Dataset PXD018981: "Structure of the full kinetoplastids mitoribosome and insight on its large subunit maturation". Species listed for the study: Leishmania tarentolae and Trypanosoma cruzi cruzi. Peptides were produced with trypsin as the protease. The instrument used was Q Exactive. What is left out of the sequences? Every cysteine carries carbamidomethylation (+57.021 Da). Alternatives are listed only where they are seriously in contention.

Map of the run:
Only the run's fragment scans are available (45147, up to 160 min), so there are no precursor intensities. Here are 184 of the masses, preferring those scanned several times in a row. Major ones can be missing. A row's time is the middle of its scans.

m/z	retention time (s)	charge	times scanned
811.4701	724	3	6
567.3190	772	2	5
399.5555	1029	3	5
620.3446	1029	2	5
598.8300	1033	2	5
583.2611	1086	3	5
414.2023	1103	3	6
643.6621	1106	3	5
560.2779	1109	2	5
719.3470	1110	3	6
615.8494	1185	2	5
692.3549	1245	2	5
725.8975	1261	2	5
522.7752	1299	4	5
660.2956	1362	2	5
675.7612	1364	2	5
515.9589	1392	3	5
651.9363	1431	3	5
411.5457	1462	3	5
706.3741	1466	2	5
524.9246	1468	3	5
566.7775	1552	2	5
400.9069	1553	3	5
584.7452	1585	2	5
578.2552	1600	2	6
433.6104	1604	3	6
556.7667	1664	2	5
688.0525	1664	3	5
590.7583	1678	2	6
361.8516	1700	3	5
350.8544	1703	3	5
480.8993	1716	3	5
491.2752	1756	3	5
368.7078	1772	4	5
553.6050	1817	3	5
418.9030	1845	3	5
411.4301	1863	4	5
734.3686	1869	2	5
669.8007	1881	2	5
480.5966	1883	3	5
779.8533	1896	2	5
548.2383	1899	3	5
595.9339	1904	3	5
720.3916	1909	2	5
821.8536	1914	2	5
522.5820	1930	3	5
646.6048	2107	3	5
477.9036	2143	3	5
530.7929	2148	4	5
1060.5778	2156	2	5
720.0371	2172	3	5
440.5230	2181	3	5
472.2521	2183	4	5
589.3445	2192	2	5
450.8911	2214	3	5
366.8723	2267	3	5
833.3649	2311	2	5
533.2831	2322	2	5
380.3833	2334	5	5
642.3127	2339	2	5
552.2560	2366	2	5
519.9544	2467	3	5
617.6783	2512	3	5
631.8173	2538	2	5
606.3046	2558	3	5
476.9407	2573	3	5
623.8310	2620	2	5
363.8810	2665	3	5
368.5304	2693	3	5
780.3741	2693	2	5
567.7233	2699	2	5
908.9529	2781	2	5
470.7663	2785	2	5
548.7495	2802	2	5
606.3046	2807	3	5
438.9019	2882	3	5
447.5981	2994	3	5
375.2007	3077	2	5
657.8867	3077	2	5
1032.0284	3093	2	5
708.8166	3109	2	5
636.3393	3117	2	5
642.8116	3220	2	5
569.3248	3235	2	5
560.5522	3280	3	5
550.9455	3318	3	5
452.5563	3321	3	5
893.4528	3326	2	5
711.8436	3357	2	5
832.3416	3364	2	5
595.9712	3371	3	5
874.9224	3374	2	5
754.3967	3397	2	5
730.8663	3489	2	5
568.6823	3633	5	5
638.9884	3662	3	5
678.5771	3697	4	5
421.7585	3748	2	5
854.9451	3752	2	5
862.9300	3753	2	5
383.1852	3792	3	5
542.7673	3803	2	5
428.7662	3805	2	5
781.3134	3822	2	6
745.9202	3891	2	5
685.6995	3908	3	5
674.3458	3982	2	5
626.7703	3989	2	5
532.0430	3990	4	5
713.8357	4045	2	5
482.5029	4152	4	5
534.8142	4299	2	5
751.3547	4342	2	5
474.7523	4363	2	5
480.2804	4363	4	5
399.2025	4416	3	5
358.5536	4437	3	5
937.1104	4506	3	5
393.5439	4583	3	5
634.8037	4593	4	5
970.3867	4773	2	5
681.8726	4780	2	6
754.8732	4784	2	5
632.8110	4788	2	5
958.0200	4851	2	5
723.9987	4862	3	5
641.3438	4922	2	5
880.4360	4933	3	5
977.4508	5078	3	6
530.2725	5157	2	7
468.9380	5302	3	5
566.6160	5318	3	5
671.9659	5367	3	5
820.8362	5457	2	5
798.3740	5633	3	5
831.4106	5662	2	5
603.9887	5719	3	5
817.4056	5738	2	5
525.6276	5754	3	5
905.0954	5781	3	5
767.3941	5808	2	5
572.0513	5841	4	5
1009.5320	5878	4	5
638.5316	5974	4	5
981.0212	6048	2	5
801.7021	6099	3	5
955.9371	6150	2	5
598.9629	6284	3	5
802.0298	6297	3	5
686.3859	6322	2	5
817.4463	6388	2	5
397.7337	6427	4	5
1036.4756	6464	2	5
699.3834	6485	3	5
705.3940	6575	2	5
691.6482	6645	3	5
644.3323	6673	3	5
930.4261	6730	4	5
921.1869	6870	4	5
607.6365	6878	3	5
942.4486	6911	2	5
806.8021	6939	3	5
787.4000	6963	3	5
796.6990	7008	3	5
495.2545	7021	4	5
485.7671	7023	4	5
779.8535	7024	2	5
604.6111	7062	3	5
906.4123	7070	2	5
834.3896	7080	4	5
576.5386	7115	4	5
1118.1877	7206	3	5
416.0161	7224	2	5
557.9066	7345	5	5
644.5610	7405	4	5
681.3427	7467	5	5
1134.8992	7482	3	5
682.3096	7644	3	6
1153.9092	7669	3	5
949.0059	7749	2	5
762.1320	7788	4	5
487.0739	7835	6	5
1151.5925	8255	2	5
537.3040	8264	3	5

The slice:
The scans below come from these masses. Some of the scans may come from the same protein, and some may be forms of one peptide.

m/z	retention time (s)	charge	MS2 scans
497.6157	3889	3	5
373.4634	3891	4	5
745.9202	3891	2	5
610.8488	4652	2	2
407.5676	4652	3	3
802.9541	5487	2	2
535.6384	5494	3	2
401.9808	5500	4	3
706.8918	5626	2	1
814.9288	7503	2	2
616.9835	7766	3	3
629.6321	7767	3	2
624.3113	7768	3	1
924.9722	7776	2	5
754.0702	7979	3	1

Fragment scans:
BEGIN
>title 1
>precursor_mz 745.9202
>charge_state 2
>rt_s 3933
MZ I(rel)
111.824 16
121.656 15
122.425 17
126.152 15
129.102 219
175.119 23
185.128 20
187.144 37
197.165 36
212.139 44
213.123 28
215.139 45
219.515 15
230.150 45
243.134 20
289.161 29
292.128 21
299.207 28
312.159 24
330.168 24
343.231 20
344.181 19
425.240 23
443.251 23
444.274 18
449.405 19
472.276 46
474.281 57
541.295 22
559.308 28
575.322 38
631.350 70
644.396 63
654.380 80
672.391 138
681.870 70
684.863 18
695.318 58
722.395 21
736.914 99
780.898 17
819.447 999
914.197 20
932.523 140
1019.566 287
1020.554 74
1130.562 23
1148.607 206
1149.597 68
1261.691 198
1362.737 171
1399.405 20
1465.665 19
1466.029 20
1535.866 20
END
Annotated peaks:
* 175.12 = y_1
* 187.14 = internal TL-28
* 212.14 = b_2-18
* 213.12 = b_2-17
* 215.14 = internal TL
* 230.15 = b_2
* 243.13 = internal LE
* 289.16 = y_3
* 330.17 = internal LES
* 343.23 = b_3
* 344.18 = internal TLE
* 443.25 = internal LESL
* 472.28 = b_4
* 474.28 = y_5
* 541.30 = b_5-18
* 559.31 = b_5
* 575.32 = y_6
* 631.35 = y_12^2+
* 644.40 = a_6
* 654.38 = b_6-18
* 672.39 = b_6
* 681.87 = y_13^2+
* 722.40 = y_7
* 736.91 = parent-18^2+
* 819.45 = y_8
* 932.52 = y_9
* 1019.57 = y_10
* 1148.61 = y_11
* 1261.69 = y_12
* 1362.74 = y_13
Candidate peptides:
#1 KTLESLPFTGKGGR, probability 0.99
From: Dihydrolipoamide acetyltransferase (ECC02_009508, A0A7J6XTZ5, Trypanosoma cruzi)

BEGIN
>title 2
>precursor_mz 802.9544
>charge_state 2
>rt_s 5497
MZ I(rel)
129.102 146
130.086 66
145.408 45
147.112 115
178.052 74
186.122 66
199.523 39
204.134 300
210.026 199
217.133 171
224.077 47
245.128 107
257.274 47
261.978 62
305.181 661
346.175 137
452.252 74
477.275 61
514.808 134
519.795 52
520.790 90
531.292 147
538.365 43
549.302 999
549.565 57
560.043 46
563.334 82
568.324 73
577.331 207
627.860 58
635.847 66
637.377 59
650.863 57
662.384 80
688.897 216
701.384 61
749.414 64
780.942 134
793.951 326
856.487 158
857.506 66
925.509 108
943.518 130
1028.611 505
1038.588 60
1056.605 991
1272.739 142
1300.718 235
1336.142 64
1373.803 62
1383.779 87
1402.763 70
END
Annotated peaks:
* 129.10 = y_1-18
* 130.09 = y_1-17
* 147.11 = y_1
* 186.12 = y_2-18
* 204.13 = y_2
* 217.13 = internal PF-28
* 245.13 = internal PF
* 305.18 = y_3
* 346.18 = internal PFT
* 452.25 = y_4
* 519.80 = b_9-18^2+
* 531.29 = y_5-18
* 549.30 = y_5
* 568.32 = b_10-18^2+
* 577.33 = b_10^2+
* 650.86 = b_11^2+
* 662.38 = y_6
* 688.90 = y_12^2+
* 701.38 = b_12^2+
* 749.41 = y_7
* 793.95 = parent-18^2+
* 856.49 = b_7
* 925.51 = b_8-18
* 943.52 = b_8
* 1028.61 = a_9
* 1038.59 = b_9-18
* 1056.61 = b_9
* 1300.72 = b_11
Candidate peptides:
#1 LDRKTLESLPFTGK, probability 0.99
From: Dihydrolipoamide acetyltransferase (ECC02_009508, A0A7J6XTZ5, Trypanosoma cruzi)

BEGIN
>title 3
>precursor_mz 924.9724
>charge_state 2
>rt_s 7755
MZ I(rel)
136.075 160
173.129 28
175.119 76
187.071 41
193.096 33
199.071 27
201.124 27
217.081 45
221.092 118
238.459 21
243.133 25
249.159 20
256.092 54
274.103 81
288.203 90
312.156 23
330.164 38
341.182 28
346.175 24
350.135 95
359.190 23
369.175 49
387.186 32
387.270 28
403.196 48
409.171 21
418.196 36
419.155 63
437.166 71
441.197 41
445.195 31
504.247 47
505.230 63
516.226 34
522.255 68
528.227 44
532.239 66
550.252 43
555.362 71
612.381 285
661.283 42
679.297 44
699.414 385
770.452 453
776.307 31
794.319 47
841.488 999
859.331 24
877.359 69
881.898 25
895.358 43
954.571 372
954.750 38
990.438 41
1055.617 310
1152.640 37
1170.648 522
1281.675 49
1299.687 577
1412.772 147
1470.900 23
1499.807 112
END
Annotated peaks:
* 136.08 = imm(Y)
* 173.13 = internal SL-28
* 175.12 = y_1
* 187.07 = internal GE
* 193.10 = a_2
* 199.07 = internal ES-18
* 201.12 = internal SL
* 217.08 = internal ES
* 221.09 = b_2
* 243.13 = internal LE
* 256.09 = internal GES-18
* 274.10 = internal GES
* 288.20 = y_2
* 312.16 = internal ESL-18
* 330.16 = internal ESL
* 350.14 = b_3
* 387.19 = internal GESL
* 387.27 = y_3
* 409.17 = a_4
* 419.16 = b_4-18
* 437.17 = b_4
* 445.20 = internal SLED
* 522.26 = a_5
* 532.24 = b_5-18
* 550.25 = b_5
* 555.36 = y_5
* 612.38 = y_6
* 661.28 = b_6-18
* 679.30 = b_6
* 699.41 = y_7
* 770.45 = y_8
* 776.31 = b_7-18
* 794.32 = b_7
* 841.49 = y_9
* 877.36 = b_8-18
* 954.57 = y_10
* 990.44 = b_9-18
* 1055.62 = y_11
* 1152.64 = y_12-18
* 1170.65 = y_12
* 1281.68 = y_13-18
* 1299.69 = y_13
* 1412.77 = y_14
* 1499.81 = y_15
Candidate peptides:
#1 YGESLEDTIAASGPAVLR, probability 0.99
From: Dihydrolipoamide acetyltransferase (ECC02_009508, A0A7J6XTZ5, Trypanosoma cruzi)

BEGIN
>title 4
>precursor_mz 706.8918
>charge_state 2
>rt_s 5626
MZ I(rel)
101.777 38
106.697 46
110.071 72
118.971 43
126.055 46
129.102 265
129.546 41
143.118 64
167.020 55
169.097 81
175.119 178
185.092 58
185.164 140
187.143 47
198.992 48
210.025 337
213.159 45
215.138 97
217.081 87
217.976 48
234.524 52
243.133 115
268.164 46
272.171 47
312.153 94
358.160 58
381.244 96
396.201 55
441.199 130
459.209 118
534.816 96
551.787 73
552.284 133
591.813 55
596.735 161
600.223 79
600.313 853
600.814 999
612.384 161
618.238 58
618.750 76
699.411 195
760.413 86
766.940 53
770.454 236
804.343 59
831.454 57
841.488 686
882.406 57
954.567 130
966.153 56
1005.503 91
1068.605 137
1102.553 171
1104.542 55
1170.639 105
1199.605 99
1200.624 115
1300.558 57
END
Against scan 3, the neutral mass is about 436.16 Da lighter. Shared peaks include scan 3's y_1, y_6, y_7, y_8, y_9, y_10 and y_12. Shifted by that mass: scan 3's b_6 to 243.13 (b_2 here), b_7 to 358.16 (b_3 here).
Annotated peaks:
* 175.12 = y_1
* 215.14 = a_2
* 243.13 = b_2
* 268.16 = internal PAV
* 358.16 = b_3
* 441.20 = b_4-18
* 459.21 = b_4
* 612.38 = y_6
* 699.41 = y_7
* 770.45 = y_8
* 841.49 = y_9
* 954.57 = y_10
* 1170.64 = y_12
Candidate peptides:
#1 LEDTIAASGPAVLR, probability 0.99
From: Dihydrolipoamide acetyltransferase (ECC02_009508, A0A7J6XTZ5, Trypanosoma cruzi)

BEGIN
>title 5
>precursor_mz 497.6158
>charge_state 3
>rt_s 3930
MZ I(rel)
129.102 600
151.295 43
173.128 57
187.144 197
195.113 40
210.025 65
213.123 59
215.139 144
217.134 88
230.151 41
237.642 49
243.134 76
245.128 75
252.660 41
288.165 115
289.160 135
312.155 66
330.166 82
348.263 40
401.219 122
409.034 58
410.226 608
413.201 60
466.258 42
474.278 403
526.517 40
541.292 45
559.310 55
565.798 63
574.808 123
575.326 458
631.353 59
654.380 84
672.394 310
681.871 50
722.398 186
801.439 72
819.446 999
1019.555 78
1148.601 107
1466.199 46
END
Same neutral mass as scan 1, at another charge and at about the same time. The peaks in common include that scan's y_5, y_6, y_7, y_8, y_10, y_11, y_12^2+ and y_13^2+.
Annotated peaks:
* 187.14 = internal TL-28
* 213.12 = b_2-17
* 215.14 = internal TL
* 217.13 = internal PF-28
* 230.15 = b_2
* 237.64 = y_5^2+
* 243.13 = internal LE
* 245.13 = internal PF
* 288.17 = y_6^2+
* 289.16 = y_3
* 312.16 = internal LES-18
* 330.17 = internal LES
* 401.22 = y_8-18^2+
* 410.23 = y_8^2+
* 474.28 = y_5
* 541.29 = b_5-18
* 559.31 = b_5
* 565.80 = y_11-18^2+
* 574.81 = y_11^2+
* 575.33 = y_6
* 631.35 = y_12^2+
* 654.38 = b_6-18
* 672.39 = b_6
* 681.87 = y_13^2+
* 722.40 = y_7
* 801.44 = y_8-18
* 819.45 = y_8
* 1019.56 = y_10
* 1148.60 = y_11
Candidate peptides:
#1 KTLESLPFTGKGGR, probability 0.99
From: Dihydrolipoamide acetyltransferase (ECC02_009508, A0A7J6XTZ5, Trypanosoma cruzi)

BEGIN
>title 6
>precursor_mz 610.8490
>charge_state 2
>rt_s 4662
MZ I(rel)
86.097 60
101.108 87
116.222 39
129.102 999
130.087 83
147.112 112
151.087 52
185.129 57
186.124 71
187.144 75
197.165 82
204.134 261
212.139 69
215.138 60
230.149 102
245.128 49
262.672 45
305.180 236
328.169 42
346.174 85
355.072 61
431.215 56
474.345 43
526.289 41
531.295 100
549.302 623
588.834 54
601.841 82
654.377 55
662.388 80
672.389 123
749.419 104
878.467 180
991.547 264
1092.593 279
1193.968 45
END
Compared with scan 5, the neutral mass is about 270.14 Da lighter. The peaks in common include that scan's b_2 and b_6. Moved by the same mass: scan 5's y_5 to 204.13 (y_2 here), y_6 to 305.18 (y_3 here), y_8 to 549.30 (y_5 here), y_10 to 749.42 (y_7 here), y_11 to 878.47 (y_8 here).
Annotated peaks:
* 86.10 = imm(L/I)
* 101.11 = a_1
* 129.10 = y_1-18
* 130.09 = y_1-17
* 147.11 = y_1
* 186.12 = y_2-18
* 187.14 = internal TL-28
* 204.13 = y_2
* 212.14 = b_2-18
* 215.14 = internal TL
* 230.15 = b_2
* 245.13 = internal PF
* 305.18 = y_3
* 346.17 = internal PFT
* 431.22 = y_8-17^2+
* 531.30 = y_5-18
* 549.30 = y_5
* 601.84 = parent-18^2+
* 654.38 = b_6-18
* 662.39 = y_6
* 672.39 = b_6
* 749.42 = y_7
* 878.47 = y_8
* 991.55 = y_9
* 1092.59 = y_10
Candidate peptides:
#1 KTLESLPFTGK, probability 0.99
From: Dihydrolipoamide acetyltransferase (ECC02_009508, A0A7J6XTZ5, Trypanosoma cruzi)

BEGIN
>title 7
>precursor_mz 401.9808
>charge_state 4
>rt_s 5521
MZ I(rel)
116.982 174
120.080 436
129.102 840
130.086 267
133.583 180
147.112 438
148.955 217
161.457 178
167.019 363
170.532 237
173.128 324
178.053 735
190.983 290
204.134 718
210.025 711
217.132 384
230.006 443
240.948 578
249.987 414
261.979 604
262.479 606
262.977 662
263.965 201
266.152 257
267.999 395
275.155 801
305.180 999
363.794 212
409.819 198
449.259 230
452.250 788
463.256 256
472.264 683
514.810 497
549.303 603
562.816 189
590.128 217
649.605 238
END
The same neutral mass as scan 2, at another charge and at about the same time. The peaks in common include that scan's y_1, y_2, y_3, y_4 and y_5.
Annotated peaks:
* 120.08 = imm(F)
* 129.10 = y_1-18
* 130.09 = y_1-17
* 147.11 = y_1
* 204.13 = y_2
* 266.15 = y_5-18^2+
* 275.16 = y_5^2+
* 305.18 = y_3
* 452.25 = y_4
* 463.26 = b_8-18^2+
* 472.26 = b_8^2+
* 549.30 = y_5
Candidate peptides:
#1 LDRKTLESLPFTGK, probability 0.90
From: Dihydrolipoamide acetyltransferase (ECC02_009508, A0A7J6XTZ5, Trypanosoma cruzi)

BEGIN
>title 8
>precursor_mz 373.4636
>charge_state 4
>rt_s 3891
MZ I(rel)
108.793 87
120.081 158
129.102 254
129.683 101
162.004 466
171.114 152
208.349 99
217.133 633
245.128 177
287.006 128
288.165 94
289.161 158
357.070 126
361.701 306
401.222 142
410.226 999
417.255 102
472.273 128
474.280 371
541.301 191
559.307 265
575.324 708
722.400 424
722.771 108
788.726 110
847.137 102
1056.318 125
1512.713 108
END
Same neutral mass as scan 5, at another charge. The peaks in common include that scan's b_5, y_3, y_5, y_6, y_6^2+, y_7 and y_8^2+.
Annotated peaks:
* 120.08 = imm(F)
* 217.13 = internal PF-28
* 245.13 = internal PF
* 288.17 = y_6^2+
* 289.16 = y_3
* 361.70 = y_7^2+
* 401.22 = y_8-18^2+
* 410.23 = y_8^2+
* 417.26 = y_4
* 472.27 = b_4
* 474.28 = y_5
* 541.30 = b_5-18
* 559.31 = b_5
* 575.32 = y_6
* 722.40 = y_7
Candidate peptides:
#1 KTLESLPFTGKGGR, probability 0.99
From: Dihydrolipoamide acetyltransferase (ECC02_009508, A0A7J6XTZ5, Trypanosoma cruzi)

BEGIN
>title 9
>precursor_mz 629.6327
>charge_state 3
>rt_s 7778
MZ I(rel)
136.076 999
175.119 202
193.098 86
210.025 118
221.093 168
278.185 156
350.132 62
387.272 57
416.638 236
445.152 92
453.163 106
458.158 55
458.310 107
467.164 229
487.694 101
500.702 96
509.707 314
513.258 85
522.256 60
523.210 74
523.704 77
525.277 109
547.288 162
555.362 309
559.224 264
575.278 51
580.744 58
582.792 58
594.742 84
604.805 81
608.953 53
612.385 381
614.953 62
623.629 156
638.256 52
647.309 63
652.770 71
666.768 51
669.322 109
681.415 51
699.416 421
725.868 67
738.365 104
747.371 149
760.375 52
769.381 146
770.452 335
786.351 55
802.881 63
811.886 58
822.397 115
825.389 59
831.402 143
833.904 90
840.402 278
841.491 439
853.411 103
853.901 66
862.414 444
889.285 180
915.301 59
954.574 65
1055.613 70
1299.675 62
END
Relative to scan 3, this peptide measures about 37.95 Da heavier. Shared peaks include scan 3's y_3, y_5, y_6, y_7, y_8, y_9, y_10 and y_11.
Annotated peaks:
* 136.08 = imm(Y)
* 175.12 = y_1
* 193.10 = a_2
* 221.09 = b_2
* 278.19 = y_5^2+
* 350.13 = b_3
* 387.27 = y_3
* 458.31 = y_4
* 513.26 = y_15^3+
* 555.36 = y_5
* 575.28 = y_17^3+
* 604.81 = y_12^2+
* 612.39 = y_6
* 623.63 = parent-18^3+
* 669.32 = y_13^2+
* 699.42 = y_7
* 725.87 = y_14^2+
* 760.38 = y_15-18^2+
* 769.38 = y_15^2+
* 770.45 = y_8
* 825.39 = y_16-17^2+
* 833.90 = y_16^2+
* 841.49 = y_9
* 853.41 = y_17-18^2+
* 853.90 = y_17-17^2+
* 862.41 = y_17^2+
* 915.30 = b_8-18
* 954.57 = y_10
* 1055.61 = y_11
Candidate peptides:
#1 YGESLEDTIAASGPAVLR + a calcium ion in place of two protons (+37.947 Da) (site open), probability 0.90
From: Dihydrolipoamide acetyltransferase (ECC02_009508, A0A7J6XTZ5, Trypanosoma cruzi)

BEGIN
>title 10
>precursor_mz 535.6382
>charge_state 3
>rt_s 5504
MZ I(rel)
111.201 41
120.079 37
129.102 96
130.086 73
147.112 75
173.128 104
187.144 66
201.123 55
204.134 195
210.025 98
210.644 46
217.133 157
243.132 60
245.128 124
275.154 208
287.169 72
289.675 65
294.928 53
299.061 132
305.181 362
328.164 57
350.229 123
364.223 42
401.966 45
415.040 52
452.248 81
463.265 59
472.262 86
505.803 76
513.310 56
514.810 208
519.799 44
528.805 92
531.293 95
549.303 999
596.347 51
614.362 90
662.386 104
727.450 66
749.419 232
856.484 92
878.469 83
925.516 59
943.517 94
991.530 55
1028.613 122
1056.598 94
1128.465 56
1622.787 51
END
Same neutral mass as scan 7, at another charge and at about the same time. Recurring here: that scan's b_8^2+, y_1, y_2, y_3, y_4, y_5 and y_5^2+.
Annotated peaks:
* 120.08 = imm(F)
* 129.10 = y_1-18
* 130.09 = y_1-17
* 147.11 = y_1
* 201.12 = a_2
* 204.13 = y_2
* 217.13 = internal PF-28
* 243.13 = internal LE
* 245.13 = internal PF
* 275.15 = y_5^2+
* 287.17 = y_3-18
* 305.18 = y_3
* 364.22 = b_6^2+
* 452.25 = y_4
* 472.26 = b_8^2+
* 513.31 = b_4
* 519.80 = b_9-18^2+
* 528.81 = b_9^2+
* 531.29 = y_5-18
* 549.30 = y_5
* 596.35 = b_5-18
* 614.36 = b_5
* 662.39 = y_6
* 727.45 = b_6
* 749.42 = y_7
* 856.48 = b_7
* 878.47 = y_8
* 925.52 = b_8-18
* 943.52 = b_8
* 991.53 = y_9
* 1028.61 = a_9
* 1056.60 = b_9
Candidate peptides:
#1 LDRKTLESLPFTGK, probability 0.99
From: Dihydrolipoamide acetyltransferase (ECC02_009508, A0A7J6XTZ5, Trypanosoma cruzi)

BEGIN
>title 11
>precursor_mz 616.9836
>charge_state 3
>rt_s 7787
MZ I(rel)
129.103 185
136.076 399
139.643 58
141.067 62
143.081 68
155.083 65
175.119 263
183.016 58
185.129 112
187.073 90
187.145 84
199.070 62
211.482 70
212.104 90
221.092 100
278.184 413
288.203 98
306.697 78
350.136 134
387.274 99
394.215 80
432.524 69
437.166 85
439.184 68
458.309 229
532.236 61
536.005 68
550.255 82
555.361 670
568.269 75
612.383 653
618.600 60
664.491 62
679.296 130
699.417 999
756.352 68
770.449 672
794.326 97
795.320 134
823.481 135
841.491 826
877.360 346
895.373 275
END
The same neutral mass as scan 3, in a different charge state. Recurring here: scan 3's y_1, y_2, y_3, y_5, y_6, y_7, y_8 and y_9.
Annotated peaks:
* 136.08 = imm(Y)
* 143.08 = internal AA
* 155.08 = internal GP
* 175.12 = y_1
* 185.13 = internal IA
* 187.07 = internal GE
* 221.09 = b_2
* 278.18 = y_5^2+
* 288.20 = y_2
* 306.70 = y_6^2+
* 350.14 = b_3
* 387.27 = y_3
* 437.17 = b_4
* 458.31 = y_4
* 532.24 = b_5-18
* 550.26 = b_5
* 555.36 = y_5
* 612.38 = y_6
* 679.30 = b_6
* 699.42 = y_7
* 770.45 = y_8
* 794.33 = b_7
* 823.48 = y_9-18
* 841.49 = y_9
* 877.36 = b_8-18
* 895.37 = b_8
Candidate peptides:
#1 YGESLEDTIAASGPAVLR, probability 0.99
From: Dihydrolipoamide acetyltransferase (ECC02_009508, A0A7J6XTZ5, Trypanosoma cruzi)

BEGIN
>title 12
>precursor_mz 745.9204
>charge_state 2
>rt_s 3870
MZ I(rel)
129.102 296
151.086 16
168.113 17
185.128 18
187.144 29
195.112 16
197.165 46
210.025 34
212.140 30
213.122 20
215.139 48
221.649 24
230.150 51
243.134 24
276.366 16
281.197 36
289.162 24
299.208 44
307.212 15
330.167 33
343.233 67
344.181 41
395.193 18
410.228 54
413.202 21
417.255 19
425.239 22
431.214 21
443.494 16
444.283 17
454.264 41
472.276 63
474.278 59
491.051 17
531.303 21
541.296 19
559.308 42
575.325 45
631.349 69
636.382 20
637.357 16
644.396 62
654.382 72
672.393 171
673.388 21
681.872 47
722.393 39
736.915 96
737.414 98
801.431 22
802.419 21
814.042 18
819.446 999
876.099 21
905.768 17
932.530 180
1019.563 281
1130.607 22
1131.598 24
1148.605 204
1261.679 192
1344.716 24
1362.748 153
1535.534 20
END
The same precursor as scan 1. The peaks in common include scan 1's y_8, y_9, y_10, y_11, y_12, y_12^2+, y_13 and y_13^2+.
Annotated peaks:
* 187.14 = internal TL-28
* 212.14 = b_2-18
* 213.12 = b_2-17
* 215.14 = internal TL
* 230.15 = b_2
* 243.13 = internal LE
* 289.16 = y_3
* 330.17 = internal LES
* 343.23 = b_3
* 344.18 = internal TLE
* 410.23 = y_8^2+
* 417.26 = y_4
* 431.21 = internal TLES
* 444.28 = a_4
* 454.26 = b_4-18
* 472.28 = b_4
* 474.28 = y_5
* 541.30 = b_5-18
* 559.31 = b_5
* 575.33 = y_6
* 631.35 = y_12^2+
* 644.40 = a_6
* 654.38 = b_6-18
* 672.39 = b_6
* 681.87 = y_13^2+
* 722.39 = y_7
* 736.92 = parent-18^2+
* 737.41 = parent-18^2+ iso1
* 801.43 = y_8-18
* 802.42 = y_8-17
* 819.45 = y_8
* 932.53 = y_9
* 1019.56 = y_10
* 1148.61 = y_11
* 1261.68 = y_12
* 1344.72 = y_13-18
* 1362.75 = y_13
Candidate peptides:
#1 KTLESLPFTGKGGR, probability 0.99
From: Dihydrolipoamide acetyltransferase (ECC02_009508, A0A7J6XTZ5, Trypanosoma cruzi)

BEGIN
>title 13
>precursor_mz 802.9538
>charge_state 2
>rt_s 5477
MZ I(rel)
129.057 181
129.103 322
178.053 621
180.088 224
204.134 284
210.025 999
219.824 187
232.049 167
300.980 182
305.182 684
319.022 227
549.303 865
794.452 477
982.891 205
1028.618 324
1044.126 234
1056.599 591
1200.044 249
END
Same neutral mass as scan 10, in a different charge state and at about the same time. Recurring here: that scan's b_9, y_2, y_3 and y_5.
Annotated peaks:
* 129.10 = y_1-18
* 204.13 = y_2
* 305.18 = y_3
* 549.30 = y_5
* 794.45 = parent-17^2+
* 1056.60 = b_9
Candidate peptides:
#1 LDRKTLESLPFTGK, probability 0.60
From: Dihydrolipoamide acetyltransferase (ECC02_009508, A0A7J6XTZ5, Trypanosoma cruzi), if the peptide is right

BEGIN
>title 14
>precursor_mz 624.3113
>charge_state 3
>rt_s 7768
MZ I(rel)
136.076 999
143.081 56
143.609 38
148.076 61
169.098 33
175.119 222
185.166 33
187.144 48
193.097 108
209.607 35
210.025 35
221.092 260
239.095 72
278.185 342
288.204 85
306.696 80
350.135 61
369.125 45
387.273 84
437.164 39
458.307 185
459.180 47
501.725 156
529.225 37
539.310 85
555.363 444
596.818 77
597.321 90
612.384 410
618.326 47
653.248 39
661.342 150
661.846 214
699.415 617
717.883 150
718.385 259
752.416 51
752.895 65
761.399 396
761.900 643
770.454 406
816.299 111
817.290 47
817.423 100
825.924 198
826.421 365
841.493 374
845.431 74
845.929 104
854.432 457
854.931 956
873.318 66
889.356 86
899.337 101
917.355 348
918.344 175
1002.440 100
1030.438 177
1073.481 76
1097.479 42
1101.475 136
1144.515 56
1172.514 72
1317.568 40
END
Relative to scan 3, this peptide measures about 21.98 Da heavier. Recurring here: scan 3's y_1, y_2, y_3, y_5, y_6, y_7, y_8 and y_9. Shifted by that mass: scan 3's b_7 to 816.30.
Annotated peaks:
* 136.08 = imm(Y)
* 143.08 = internal AA
* 169.10 = internal PA
* 175.12 = y_1
* 193.10 = a_2
* 221.09 = b_2
* 278.19 = y_5^2+
* 288.20 = y_2
* 306.70 = y_6^2+
* 350.14 = b_3
* 387.27 = y_3
* 437.16 = b_4
* 458.31 = y_4
* 555.36 = y_5
* 596.82 = y_12^2+
* 597.32 = y_12^2+ iso1
* 612.38 = y_6
* 661.34 = y_13^2+
* 661.85 = y_13^2+ iso1
* 699.42 = y_7
* 717.88 = y_14^2+
* 718.39 = y_14^2+ iso1
* 761.40 = y_15^2+
* 761.90 = y_15^2+ iso1
* 770.45 = y_8
* 816.30 = b_7
* 825.92 = y_16^2+
* 826.42 = y_16^2+ iso1
* 841.49 = y_9
* 845.43 = y_17-18^2+
* 845.93 = y_17-18^2+ iso1
* 854.43 = y_17^2+
* 889.36 = a_8
* 899.34 = b_8-18
* 917.36 = b_8
* 1002.44 = a_9
* 1030.44 = b_9
* 1073.48 = a_10
* 1101.48 = b_10
* 1144.52 = a_11
* 1172.51 = b_11
Candidate peptides:
#1 YGESLEDTIAASGPAVLR plus a sodium ion in place of a proton (+21.982 Da), site not determined, probability 0.90
From: Dihydrolipoamide acetyltransferase (ECC02_009508, A0A7J6XTZ5, Trypanosoma cruzi)

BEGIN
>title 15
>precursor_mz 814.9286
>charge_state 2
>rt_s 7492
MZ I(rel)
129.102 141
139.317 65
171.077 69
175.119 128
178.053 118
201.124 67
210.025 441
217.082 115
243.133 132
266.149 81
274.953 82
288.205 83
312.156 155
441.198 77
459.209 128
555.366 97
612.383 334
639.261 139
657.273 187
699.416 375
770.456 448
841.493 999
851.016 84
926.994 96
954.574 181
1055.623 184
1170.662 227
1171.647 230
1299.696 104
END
Against scan 4, the neutral mass is about 216.07 Da heavier. The peaks in common include scan 4's y_1, y_6, y_7, y_8, y_9, y_10 and y_12. Moved by the same mass: scan 4's b_2 to 459.21 (b_4 here).
Annotated peaks:
* 175.12 = y_1
* 201.12 = internal SL
* 217.08 = b_2
* 243.13 = internal LE
* 288.21 = y_2
* 312.16 = b_3-18
* 441.20 = b_4-18
* 459.21 = b_4
* 555.37 = y_5
* 612.38 = y_6
* 657.27 = b_6-18
* 699.42 = y_7
* 770.46 = y_8
* 841.49 = y_9
* 954.57 = y_10
* 1055.62 = y_11
* 1170.66 = y_12
* 1299.70 = y_13
Candidate peptides:
#1 ESLEDTIAASGPAVLR, probability 0.99
From: Dihydrolipoamide acetyltransferase (ECC02_009508, A0A7J6XTZ5, Trypanosoma cruzi)

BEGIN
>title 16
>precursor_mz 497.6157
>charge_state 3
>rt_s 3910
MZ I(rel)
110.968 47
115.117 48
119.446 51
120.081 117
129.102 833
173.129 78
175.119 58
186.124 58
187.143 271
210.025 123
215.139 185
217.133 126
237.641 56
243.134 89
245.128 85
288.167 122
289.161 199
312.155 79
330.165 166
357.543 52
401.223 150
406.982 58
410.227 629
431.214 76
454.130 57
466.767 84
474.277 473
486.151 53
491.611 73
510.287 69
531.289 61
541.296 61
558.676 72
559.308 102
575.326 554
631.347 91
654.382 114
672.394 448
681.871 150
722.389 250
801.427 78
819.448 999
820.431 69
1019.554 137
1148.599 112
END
Same neutral mass as scan 8, at another charge and at about the same time. Shared peaks include that scan's b_5, y_3, y_5, y_6, y_6^2+, y_7 and y_8^2+.
Annotated peaks:
* 120.08 = imm(F)
* 175.12 = y_1
* 186.12 = internal GK
* 187.14 = internal TL-28
* 215.14 = internal TL
* 217.13 = internal PF-28
* 237.64 = y_5^2+
* 243.13 = internal LE
* 245.13 = internal PF
* 288.17 = y_6^2+
* 289.16 = y_3
* 312.16 = internal LES-18
* 330.17 = internal LES
* 401.22 = y_8-18^2+
* 410.23 = y_8^2+
* 431.21 = internal TLES
* 466.77 = y_9^2+
* 474.28 = y_5
* 491.61 = parent-18^3+
* 510.29 = y_10^2+
* 531.29 = internal PFTGK
* 541.30 = b_5-18
* 559.31 = b_5
* 575.33 = y_6
* 631.35 = y_12^2+
* 654.38 = b_6-18
* 672.39 = b_6
* 681.87 = y_13^2+
* 722.39 = y_7
* 801.43 = y_8-18
* 819.45 = y_8
* 1019.55 = y_10
* 1148.60 = y_11
Candidate peptides:
#1 KTLESLPFTGKGGR, probability 0.99
From: Dihydrolipoamide acetyltransferase (ECC02_009508, A0A7J6XTZ5, Trypanosoma cruzi)

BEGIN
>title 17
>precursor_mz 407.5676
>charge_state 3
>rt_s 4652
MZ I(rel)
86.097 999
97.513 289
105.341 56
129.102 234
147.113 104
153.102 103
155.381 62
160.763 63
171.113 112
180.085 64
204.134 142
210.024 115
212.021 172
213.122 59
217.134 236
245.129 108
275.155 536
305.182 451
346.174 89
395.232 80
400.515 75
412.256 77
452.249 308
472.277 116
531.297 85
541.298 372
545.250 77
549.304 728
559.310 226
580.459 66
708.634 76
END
Same neutral mass as scan 6, in a different charge state and at about the same time. The peaks in common include that scan's y_1, y_2, y_3 and y_5.
Annotated peaks:
* 86.10 = imm(L/I)
* 129.10 = y_1-18
* 147.11 = y_1
* 204.13 = y_2
* 213.12 = b_2-17
* 217.13 = internal PF-28
* 245.13 = internal PF
* 275.16 = y_5^2+
* 305.18 = y_3
* 346.17 = internal PFT
* 452.25 = y_4
* 472.28 = b_4
* 531.30 = y_5-18
* 541.30 = b_5-18
* 549.30 = y_5
* 559.31 = b_5
Candidate peptides:
#1 KTLESLPFTGK, probability 0.99
From: Dihydrolipoamide acetyltransferase (ECC02_009508, A0A7J6XTZ5, Trypanosoma cruzi)

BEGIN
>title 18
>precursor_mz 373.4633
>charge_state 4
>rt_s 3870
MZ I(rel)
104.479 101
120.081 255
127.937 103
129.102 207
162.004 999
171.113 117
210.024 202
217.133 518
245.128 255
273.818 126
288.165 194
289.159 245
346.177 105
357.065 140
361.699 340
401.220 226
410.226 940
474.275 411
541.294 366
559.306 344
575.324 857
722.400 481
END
The same neutral mass as scan 16, at another charge. The peaks in common include scan 16's b_5, y_3, y_5, y_6, y_6^2+, y_7 and y_8^2+.
Annotated peaks:
* 120.08 = imm(F)
* 217.13 = internal PF-28
* 245.13 = internal PF
* 273.82 = y_8^3+
* 288.17 = y_6^2+
* 289.16 = y_3
* 361.70 = y_7^2+
* 401.22 = y_8-18^2+
* 410.23 = y_8^2+
* 474.28 = y_5
* 541.29 = b_5-18
* 559.31 = b_5
* 575.32 = y_6
* 722.40 = y_7
Candidate peptides:
#1 KTLESLPFTGKGGR, probability 0.90
From: Dihydrolipoamide acetyltransferase (ECC02_009508, A0A7J6XTZ5, Trypanosoma cruzi)

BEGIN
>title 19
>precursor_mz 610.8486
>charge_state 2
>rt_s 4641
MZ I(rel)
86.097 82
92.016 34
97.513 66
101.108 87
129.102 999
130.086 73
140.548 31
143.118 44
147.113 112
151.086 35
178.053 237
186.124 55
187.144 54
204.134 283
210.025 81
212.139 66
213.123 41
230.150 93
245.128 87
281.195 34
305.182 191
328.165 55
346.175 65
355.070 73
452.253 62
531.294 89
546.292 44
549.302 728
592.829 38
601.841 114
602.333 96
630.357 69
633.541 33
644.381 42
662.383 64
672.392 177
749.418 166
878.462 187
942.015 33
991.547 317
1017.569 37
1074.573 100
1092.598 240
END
The same precursor as scan 6 and at about the same time. Shared peaks include that scan's y_2, y_3, y_5, y_6, y_7, y_8, y_9 and y_10.
Annotated peaks:
* 86.10 = imm(L/I)
* 101.11 = a_1
* 129.10 = y_1-18
* 130.09 = y_1-17
* 147.11 = y_1
* 186.12 = y_2-18
* 204.13 = y_2
* 212.14 = b_2-18
* 213.12 = b_2-17
* 230.15 = b_2
* 245.13 = internal PF
* 305.18 = y_3
* 328.17 = internal PFT-18
* 346.18 = internal PFT
* 452.25 = y_4
* 531.29 = y_5-18
* 549.30 = y_5
* 601.84 = parent-18^2+
* 602.33 = parent-17^2+
* 644.38 = y_6-18
* 662.38 = y_6
* 672.39 = b_6
* 749.42 = y_7
* 878.46 = y_8
* 991.55 = y_9
* 1017.57 = b_9
* 1074.57 = b_10
* 1092.60 = y_10
Candidate peptides:
#1 KTLESLPFTGK, probability 0.99
From: Dihydrolipoamide acetyltransferase (ECC02_009508, A0A7J6XTZ5, Trypanosoma cruzi)

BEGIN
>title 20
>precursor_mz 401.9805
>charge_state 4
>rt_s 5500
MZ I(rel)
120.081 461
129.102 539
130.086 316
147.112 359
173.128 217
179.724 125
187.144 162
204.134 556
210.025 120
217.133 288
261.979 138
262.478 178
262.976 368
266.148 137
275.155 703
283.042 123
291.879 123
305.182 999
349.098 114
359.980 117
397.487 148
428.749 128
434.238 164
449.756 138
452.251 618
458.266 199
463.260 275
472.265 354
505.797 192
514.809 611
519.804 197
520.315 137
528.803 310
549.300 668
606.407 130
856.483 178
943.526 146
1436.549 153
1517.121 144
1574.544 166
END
The same neutral mass as scan 10, at another charge and at about the same time. Recurring here: scan 10's b_8^2+, b_9^2+, y_1, y_2, y_3, y_4, y_5 and y_5^2+.
Annotated peaks:
* 120.08 = imm(F)
* 129.10 = y_1-18
* 130.09 = y_1-17
* 147.11 = y_1
* 204.13 = y_2
* 266.15 = y_5-18^2+
* 275.16 = y_5^2+
* 305.18 = y_3
* 428.75 = b_7^2+
* 434.24 = b_11^3+
* 452.25 = y_4
* 463.26 = b_8-18^2+
* 472.27 = b_8^2+
* 519.80 = b_9-18^2+
* 528.80 = b_9^2+
* 549.30 = y_5
* 856.48 = b_7
* 943.53 = b_8
Candidate peptides:
#1 LDRKTLESLPFTGK, probability 0.99
From: Dihydrolipoamide acetyltransferase (ECC02_009508, A0A7J6XTZ5, Trypanosoma cruzi)

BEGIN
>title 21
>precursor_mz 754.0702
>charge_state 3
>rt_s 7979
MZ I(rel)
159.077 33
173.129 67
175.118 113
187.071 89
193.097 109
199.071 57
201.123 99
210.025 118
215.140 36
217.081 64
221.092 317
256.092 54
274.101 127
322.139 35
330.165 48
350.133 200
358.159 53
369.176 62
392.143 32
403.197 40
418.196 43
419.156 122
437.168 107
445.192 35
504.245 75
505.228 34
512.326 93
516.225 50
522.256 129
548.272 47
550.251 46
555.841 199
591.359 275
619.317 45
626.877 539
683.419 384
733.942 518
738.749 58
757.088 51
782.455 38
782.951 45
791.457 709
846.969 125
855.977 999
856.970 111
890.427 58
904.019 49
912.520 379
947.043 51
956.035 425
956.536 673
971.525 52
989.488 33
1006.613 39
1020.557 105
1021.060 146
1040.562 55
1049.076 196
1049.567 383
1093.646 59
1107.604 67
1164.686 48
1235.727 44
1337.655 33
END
Against scan 3, the neutral mass is about 411.26 Da heavier. Recurring here: that scan's b_2, b_3, b_4, b_5 and y_1.
Annotated peaks:
* 159.08 = internal AS
* 173.13 = internal SL-28
* 175.12 = y_1
* 187.07 = internal GE
* 193.10 = a_2
* 199.07 = internal ES-18
* 201.12 = internal SL
* 215.14 = internal TI
* 217.08 = internal ES
* 221.09 = b_2
* 256.09 = internal GES-18
* 274.10 = internal GES
* 322.14 = a_3
* 330.17 = internal ESL
* 350.13 = b_3
* 358.16 = internal LED
* 419.16 = b_4-18
* 437.17 = b_4
* 445.19 = internal SLED
* 512.33 = y_10^2+
* 522.26 = a_5
* 550.25 = b_5
* 555.84 = y_11^2+
* 591.36 = y_12^2+
* 626.88 = y_13^2+
* 683.42 = y_14^2+
* 733.94 = y_15^2+
* 782.46 = y_16-18^2+
* 782.95 = y_16-17^2+
* 791.46 = y_16^2+
* 846.97 = y_17-18^2+
* 855.98 = y_17^2+
* 912.52 = y_18^2+
* 956.04 = y_19^2+
* 956.54 = y_19^2+ iso1
* 1006.61 = y_10-17
* 1020.56 = y_20^2+
* 1021.06 = y_20^2+ iso1
* 1040.56 = y_21-17^2+
* 1049.08 = y_21^2+
* 1093.65 = y_11-17
* 1164.69 = y_12-17
* 1235.73 = y_13-17
Candidate peptides:
#1 YGESLEDTIAASGPAVLRIAAR, probability 0.99
From: Dihydrolipoamide acetyltransferase (ECC02_009508, A0A7J6XTZ5, Trypanosoma cruzi)

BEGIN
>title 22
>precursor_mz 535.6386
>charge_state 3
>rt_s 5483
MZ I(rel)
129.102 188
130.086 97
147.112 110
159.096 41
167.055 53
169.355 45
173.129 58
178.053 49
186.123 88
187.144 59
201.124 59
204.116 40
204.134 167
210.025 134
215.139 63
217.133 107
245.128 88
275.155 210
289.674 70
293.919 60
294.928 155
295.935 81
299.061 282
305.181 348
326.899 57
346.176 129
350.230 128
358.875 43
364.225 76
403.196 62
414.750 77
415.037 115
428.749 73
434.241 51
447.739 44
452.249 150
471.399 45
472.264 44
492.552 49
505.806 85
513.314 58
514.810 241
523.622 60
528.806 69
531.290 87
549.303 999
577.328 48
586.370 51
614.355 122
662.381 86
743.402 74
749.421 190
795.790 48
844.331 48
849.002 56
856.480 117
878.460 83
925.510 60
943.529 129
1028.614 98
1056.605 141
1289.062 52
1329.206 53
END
The same neutral mass as scan 7, in a different charge state. Recurring here: that scan's b_8^2+, y_1, y_2, y_3, y_4, y_5 and y_5^2+.
Annotated peaks:
* 129.10 = y_1-18
* 130.09 = y_1-17
* 147.11 = y_1
* 186.12 = y_2-18
* 187.14 = internal TL-28
* 201.12 = a_2
* 204.13 = y_2
* 215.14 = internal TL
* 217.13 = internal PF-28
* 245.13 = internal PF
* 275.16 = y_5^2+
* 305.18 = y_3
* 346.18 = internal PFT
* 364.23 = b_6^2+
* 403.20 = internal PFTG
* 428.75 = b_7^2+
* 434.24 = y_4-18
* 452.25 = y_4
* 472.26 = b_8^2+
* 513.31 = b_4
* 528.81 = b_9^2+
* 531.29 = y_5-18
* 549.30 = y_5
* 577.33 = b_10^2+
* 586.37 = a_5
* 614.36 = b_5
* 662.38 = y_6
* 749.42 = y_7
* 856.48 = b_7
* 878.46 = y_8
* 925.51 = b_8-18
* 943.53 = b_8
* 1028.61 = a_9
* 1056.61 = b_9
Candidate peptides:
#1 LDRKTLESLPFTGK, probability 0.99
From: Dihydrolipoamide acetyltransferase (ECC02_009508, A0A7J6XTZ5, Trypanosoma cruzi)

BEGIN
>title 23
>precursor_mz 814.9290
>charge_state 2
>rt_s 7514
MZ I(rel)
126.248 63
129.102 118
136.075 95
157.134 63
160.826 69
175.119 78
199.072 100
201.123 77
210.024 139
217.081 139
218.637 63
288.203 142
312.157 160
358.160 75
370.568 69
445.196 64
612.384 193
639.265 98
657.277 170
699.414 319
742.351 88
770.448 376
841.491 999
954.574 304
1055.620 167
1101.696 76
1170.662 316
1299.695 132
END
The same precursor as scan 15 and at about the same time. The peaks in common include that scan's y_6, y_7, y_8, y_9, y_10, y_11, y_12 and y_13.
Annotated peaks:
* 175.12 = y_1
* 199.07 = b_2-18
* 201.12 = internal SL
* 217.08 = b_2
* 288.20 = y_2
* 312.16 = b_3-18
* 358.16 = internal LED
* 445.20 = internal SLED
* 612.38 = y_6
* 657.28 = b_6-18
* 699.41 = y_7
* 770.45 = y_8
* 841.49 = y_9
* 954.57 = y_10
* 1055.62 = y_11
* 1170.66 = y_12
* 1299.70 = y_13
Candidate peptides:
#1 ESLEDTIAASGPAVLR, probability 0.99
From: Dihydrolipoamide acetyltransferase (ECC02_009508, A0A7J6XTZ5, Trypanosoma cruzi)

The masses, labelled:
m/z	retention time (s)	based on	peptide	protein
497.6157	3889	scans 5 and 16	KTLESLPFTGKGGR	Dihydrolipoamide acetyltransferase (A0A7J6XTZ5)
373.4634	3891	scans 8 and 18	KTLESLPFTGKGGR	Dihydrolipoamide acetyltransferase (A0A7J6XTZ5)
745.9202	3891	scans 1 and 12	KTLESLPFTGKGGR	Dihydrolipoamide acetyltransferase (A0A7J6XTZ5)
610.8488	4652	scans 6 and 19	KTLESLPFTGK	Dihydrolipoamide acetyltransferase (A0A7J6XTZ5)
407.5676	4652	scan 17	KTLESLPFTGK	Dihydrolipoamide acetyltransferase (A0A7J6XTZ5)
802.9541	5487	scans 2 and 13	LDRKTLESLPFTGK	Dihydrolipoamide acetyltransferase (A0A7J6XTZ5)
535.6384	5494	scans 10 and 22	LDRKTLESLPFTGK	Dihydrolipoamide acetyltransferase (A0A7J6XTZ5)
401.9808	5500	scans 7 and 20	LDRKTLESLPFTGK	Dihydrolipoamide acetyltransferase (A0A7J6XTZ5)
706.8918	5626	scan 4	LEDTIAASGPAVLR	Dihydrolipoamide acetyltransferase (A0A7J6XTZ5)
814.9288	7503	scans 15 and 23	ESLEDTIAASGPAVLR	Dihydrolipoamide acetyltransferase (A0A7J6XTZ5)
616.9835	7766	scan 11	YGESLEDTIAASGPAVLR	Dihydrolipoamide acetyltransferase (A0A7J6XTZ5)
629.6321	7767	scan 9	YGESLEDTIAASGPAVLR and a calcium ion in place of two protons (+37.947 Da), position not fixed by the fragments	Dihydrolipoamide acetyltransferase (A0A7J6XTZ5)
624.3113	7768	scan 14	YGESLEDTIAASGPAVLR with a sodium ion in place of a proton (+21.982 Da) (unlocalised)	Dihydrolipoamide acetyltransferase (A0A7J6XTZ5)
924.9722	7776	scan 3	YGESLEDTIAASGPAVLR	Dihydrolipoamide acetyltransferase (A0A7J6XTZ5)
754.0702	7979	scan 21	YGESLEDTIAASGPAVLRIAAR	Dihydrolipoamide acetyltransferase (A0A7J6XTZ5)

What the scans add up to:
- Scans 1, 2, 3, 4, 5, 6, 7, 8, 9, 10, 11, 12, 14, 15, 16, 17, 18, 19, 20, 21, 22 and 23: 7 peptides of Dihydrolipoamide acetyltransferase (ECC02_009508, A0A7J6XTZ5, Trypanosoma cruzi). These scans cover residues 135-173 of its 269 residues. Scan 13 may belong here too.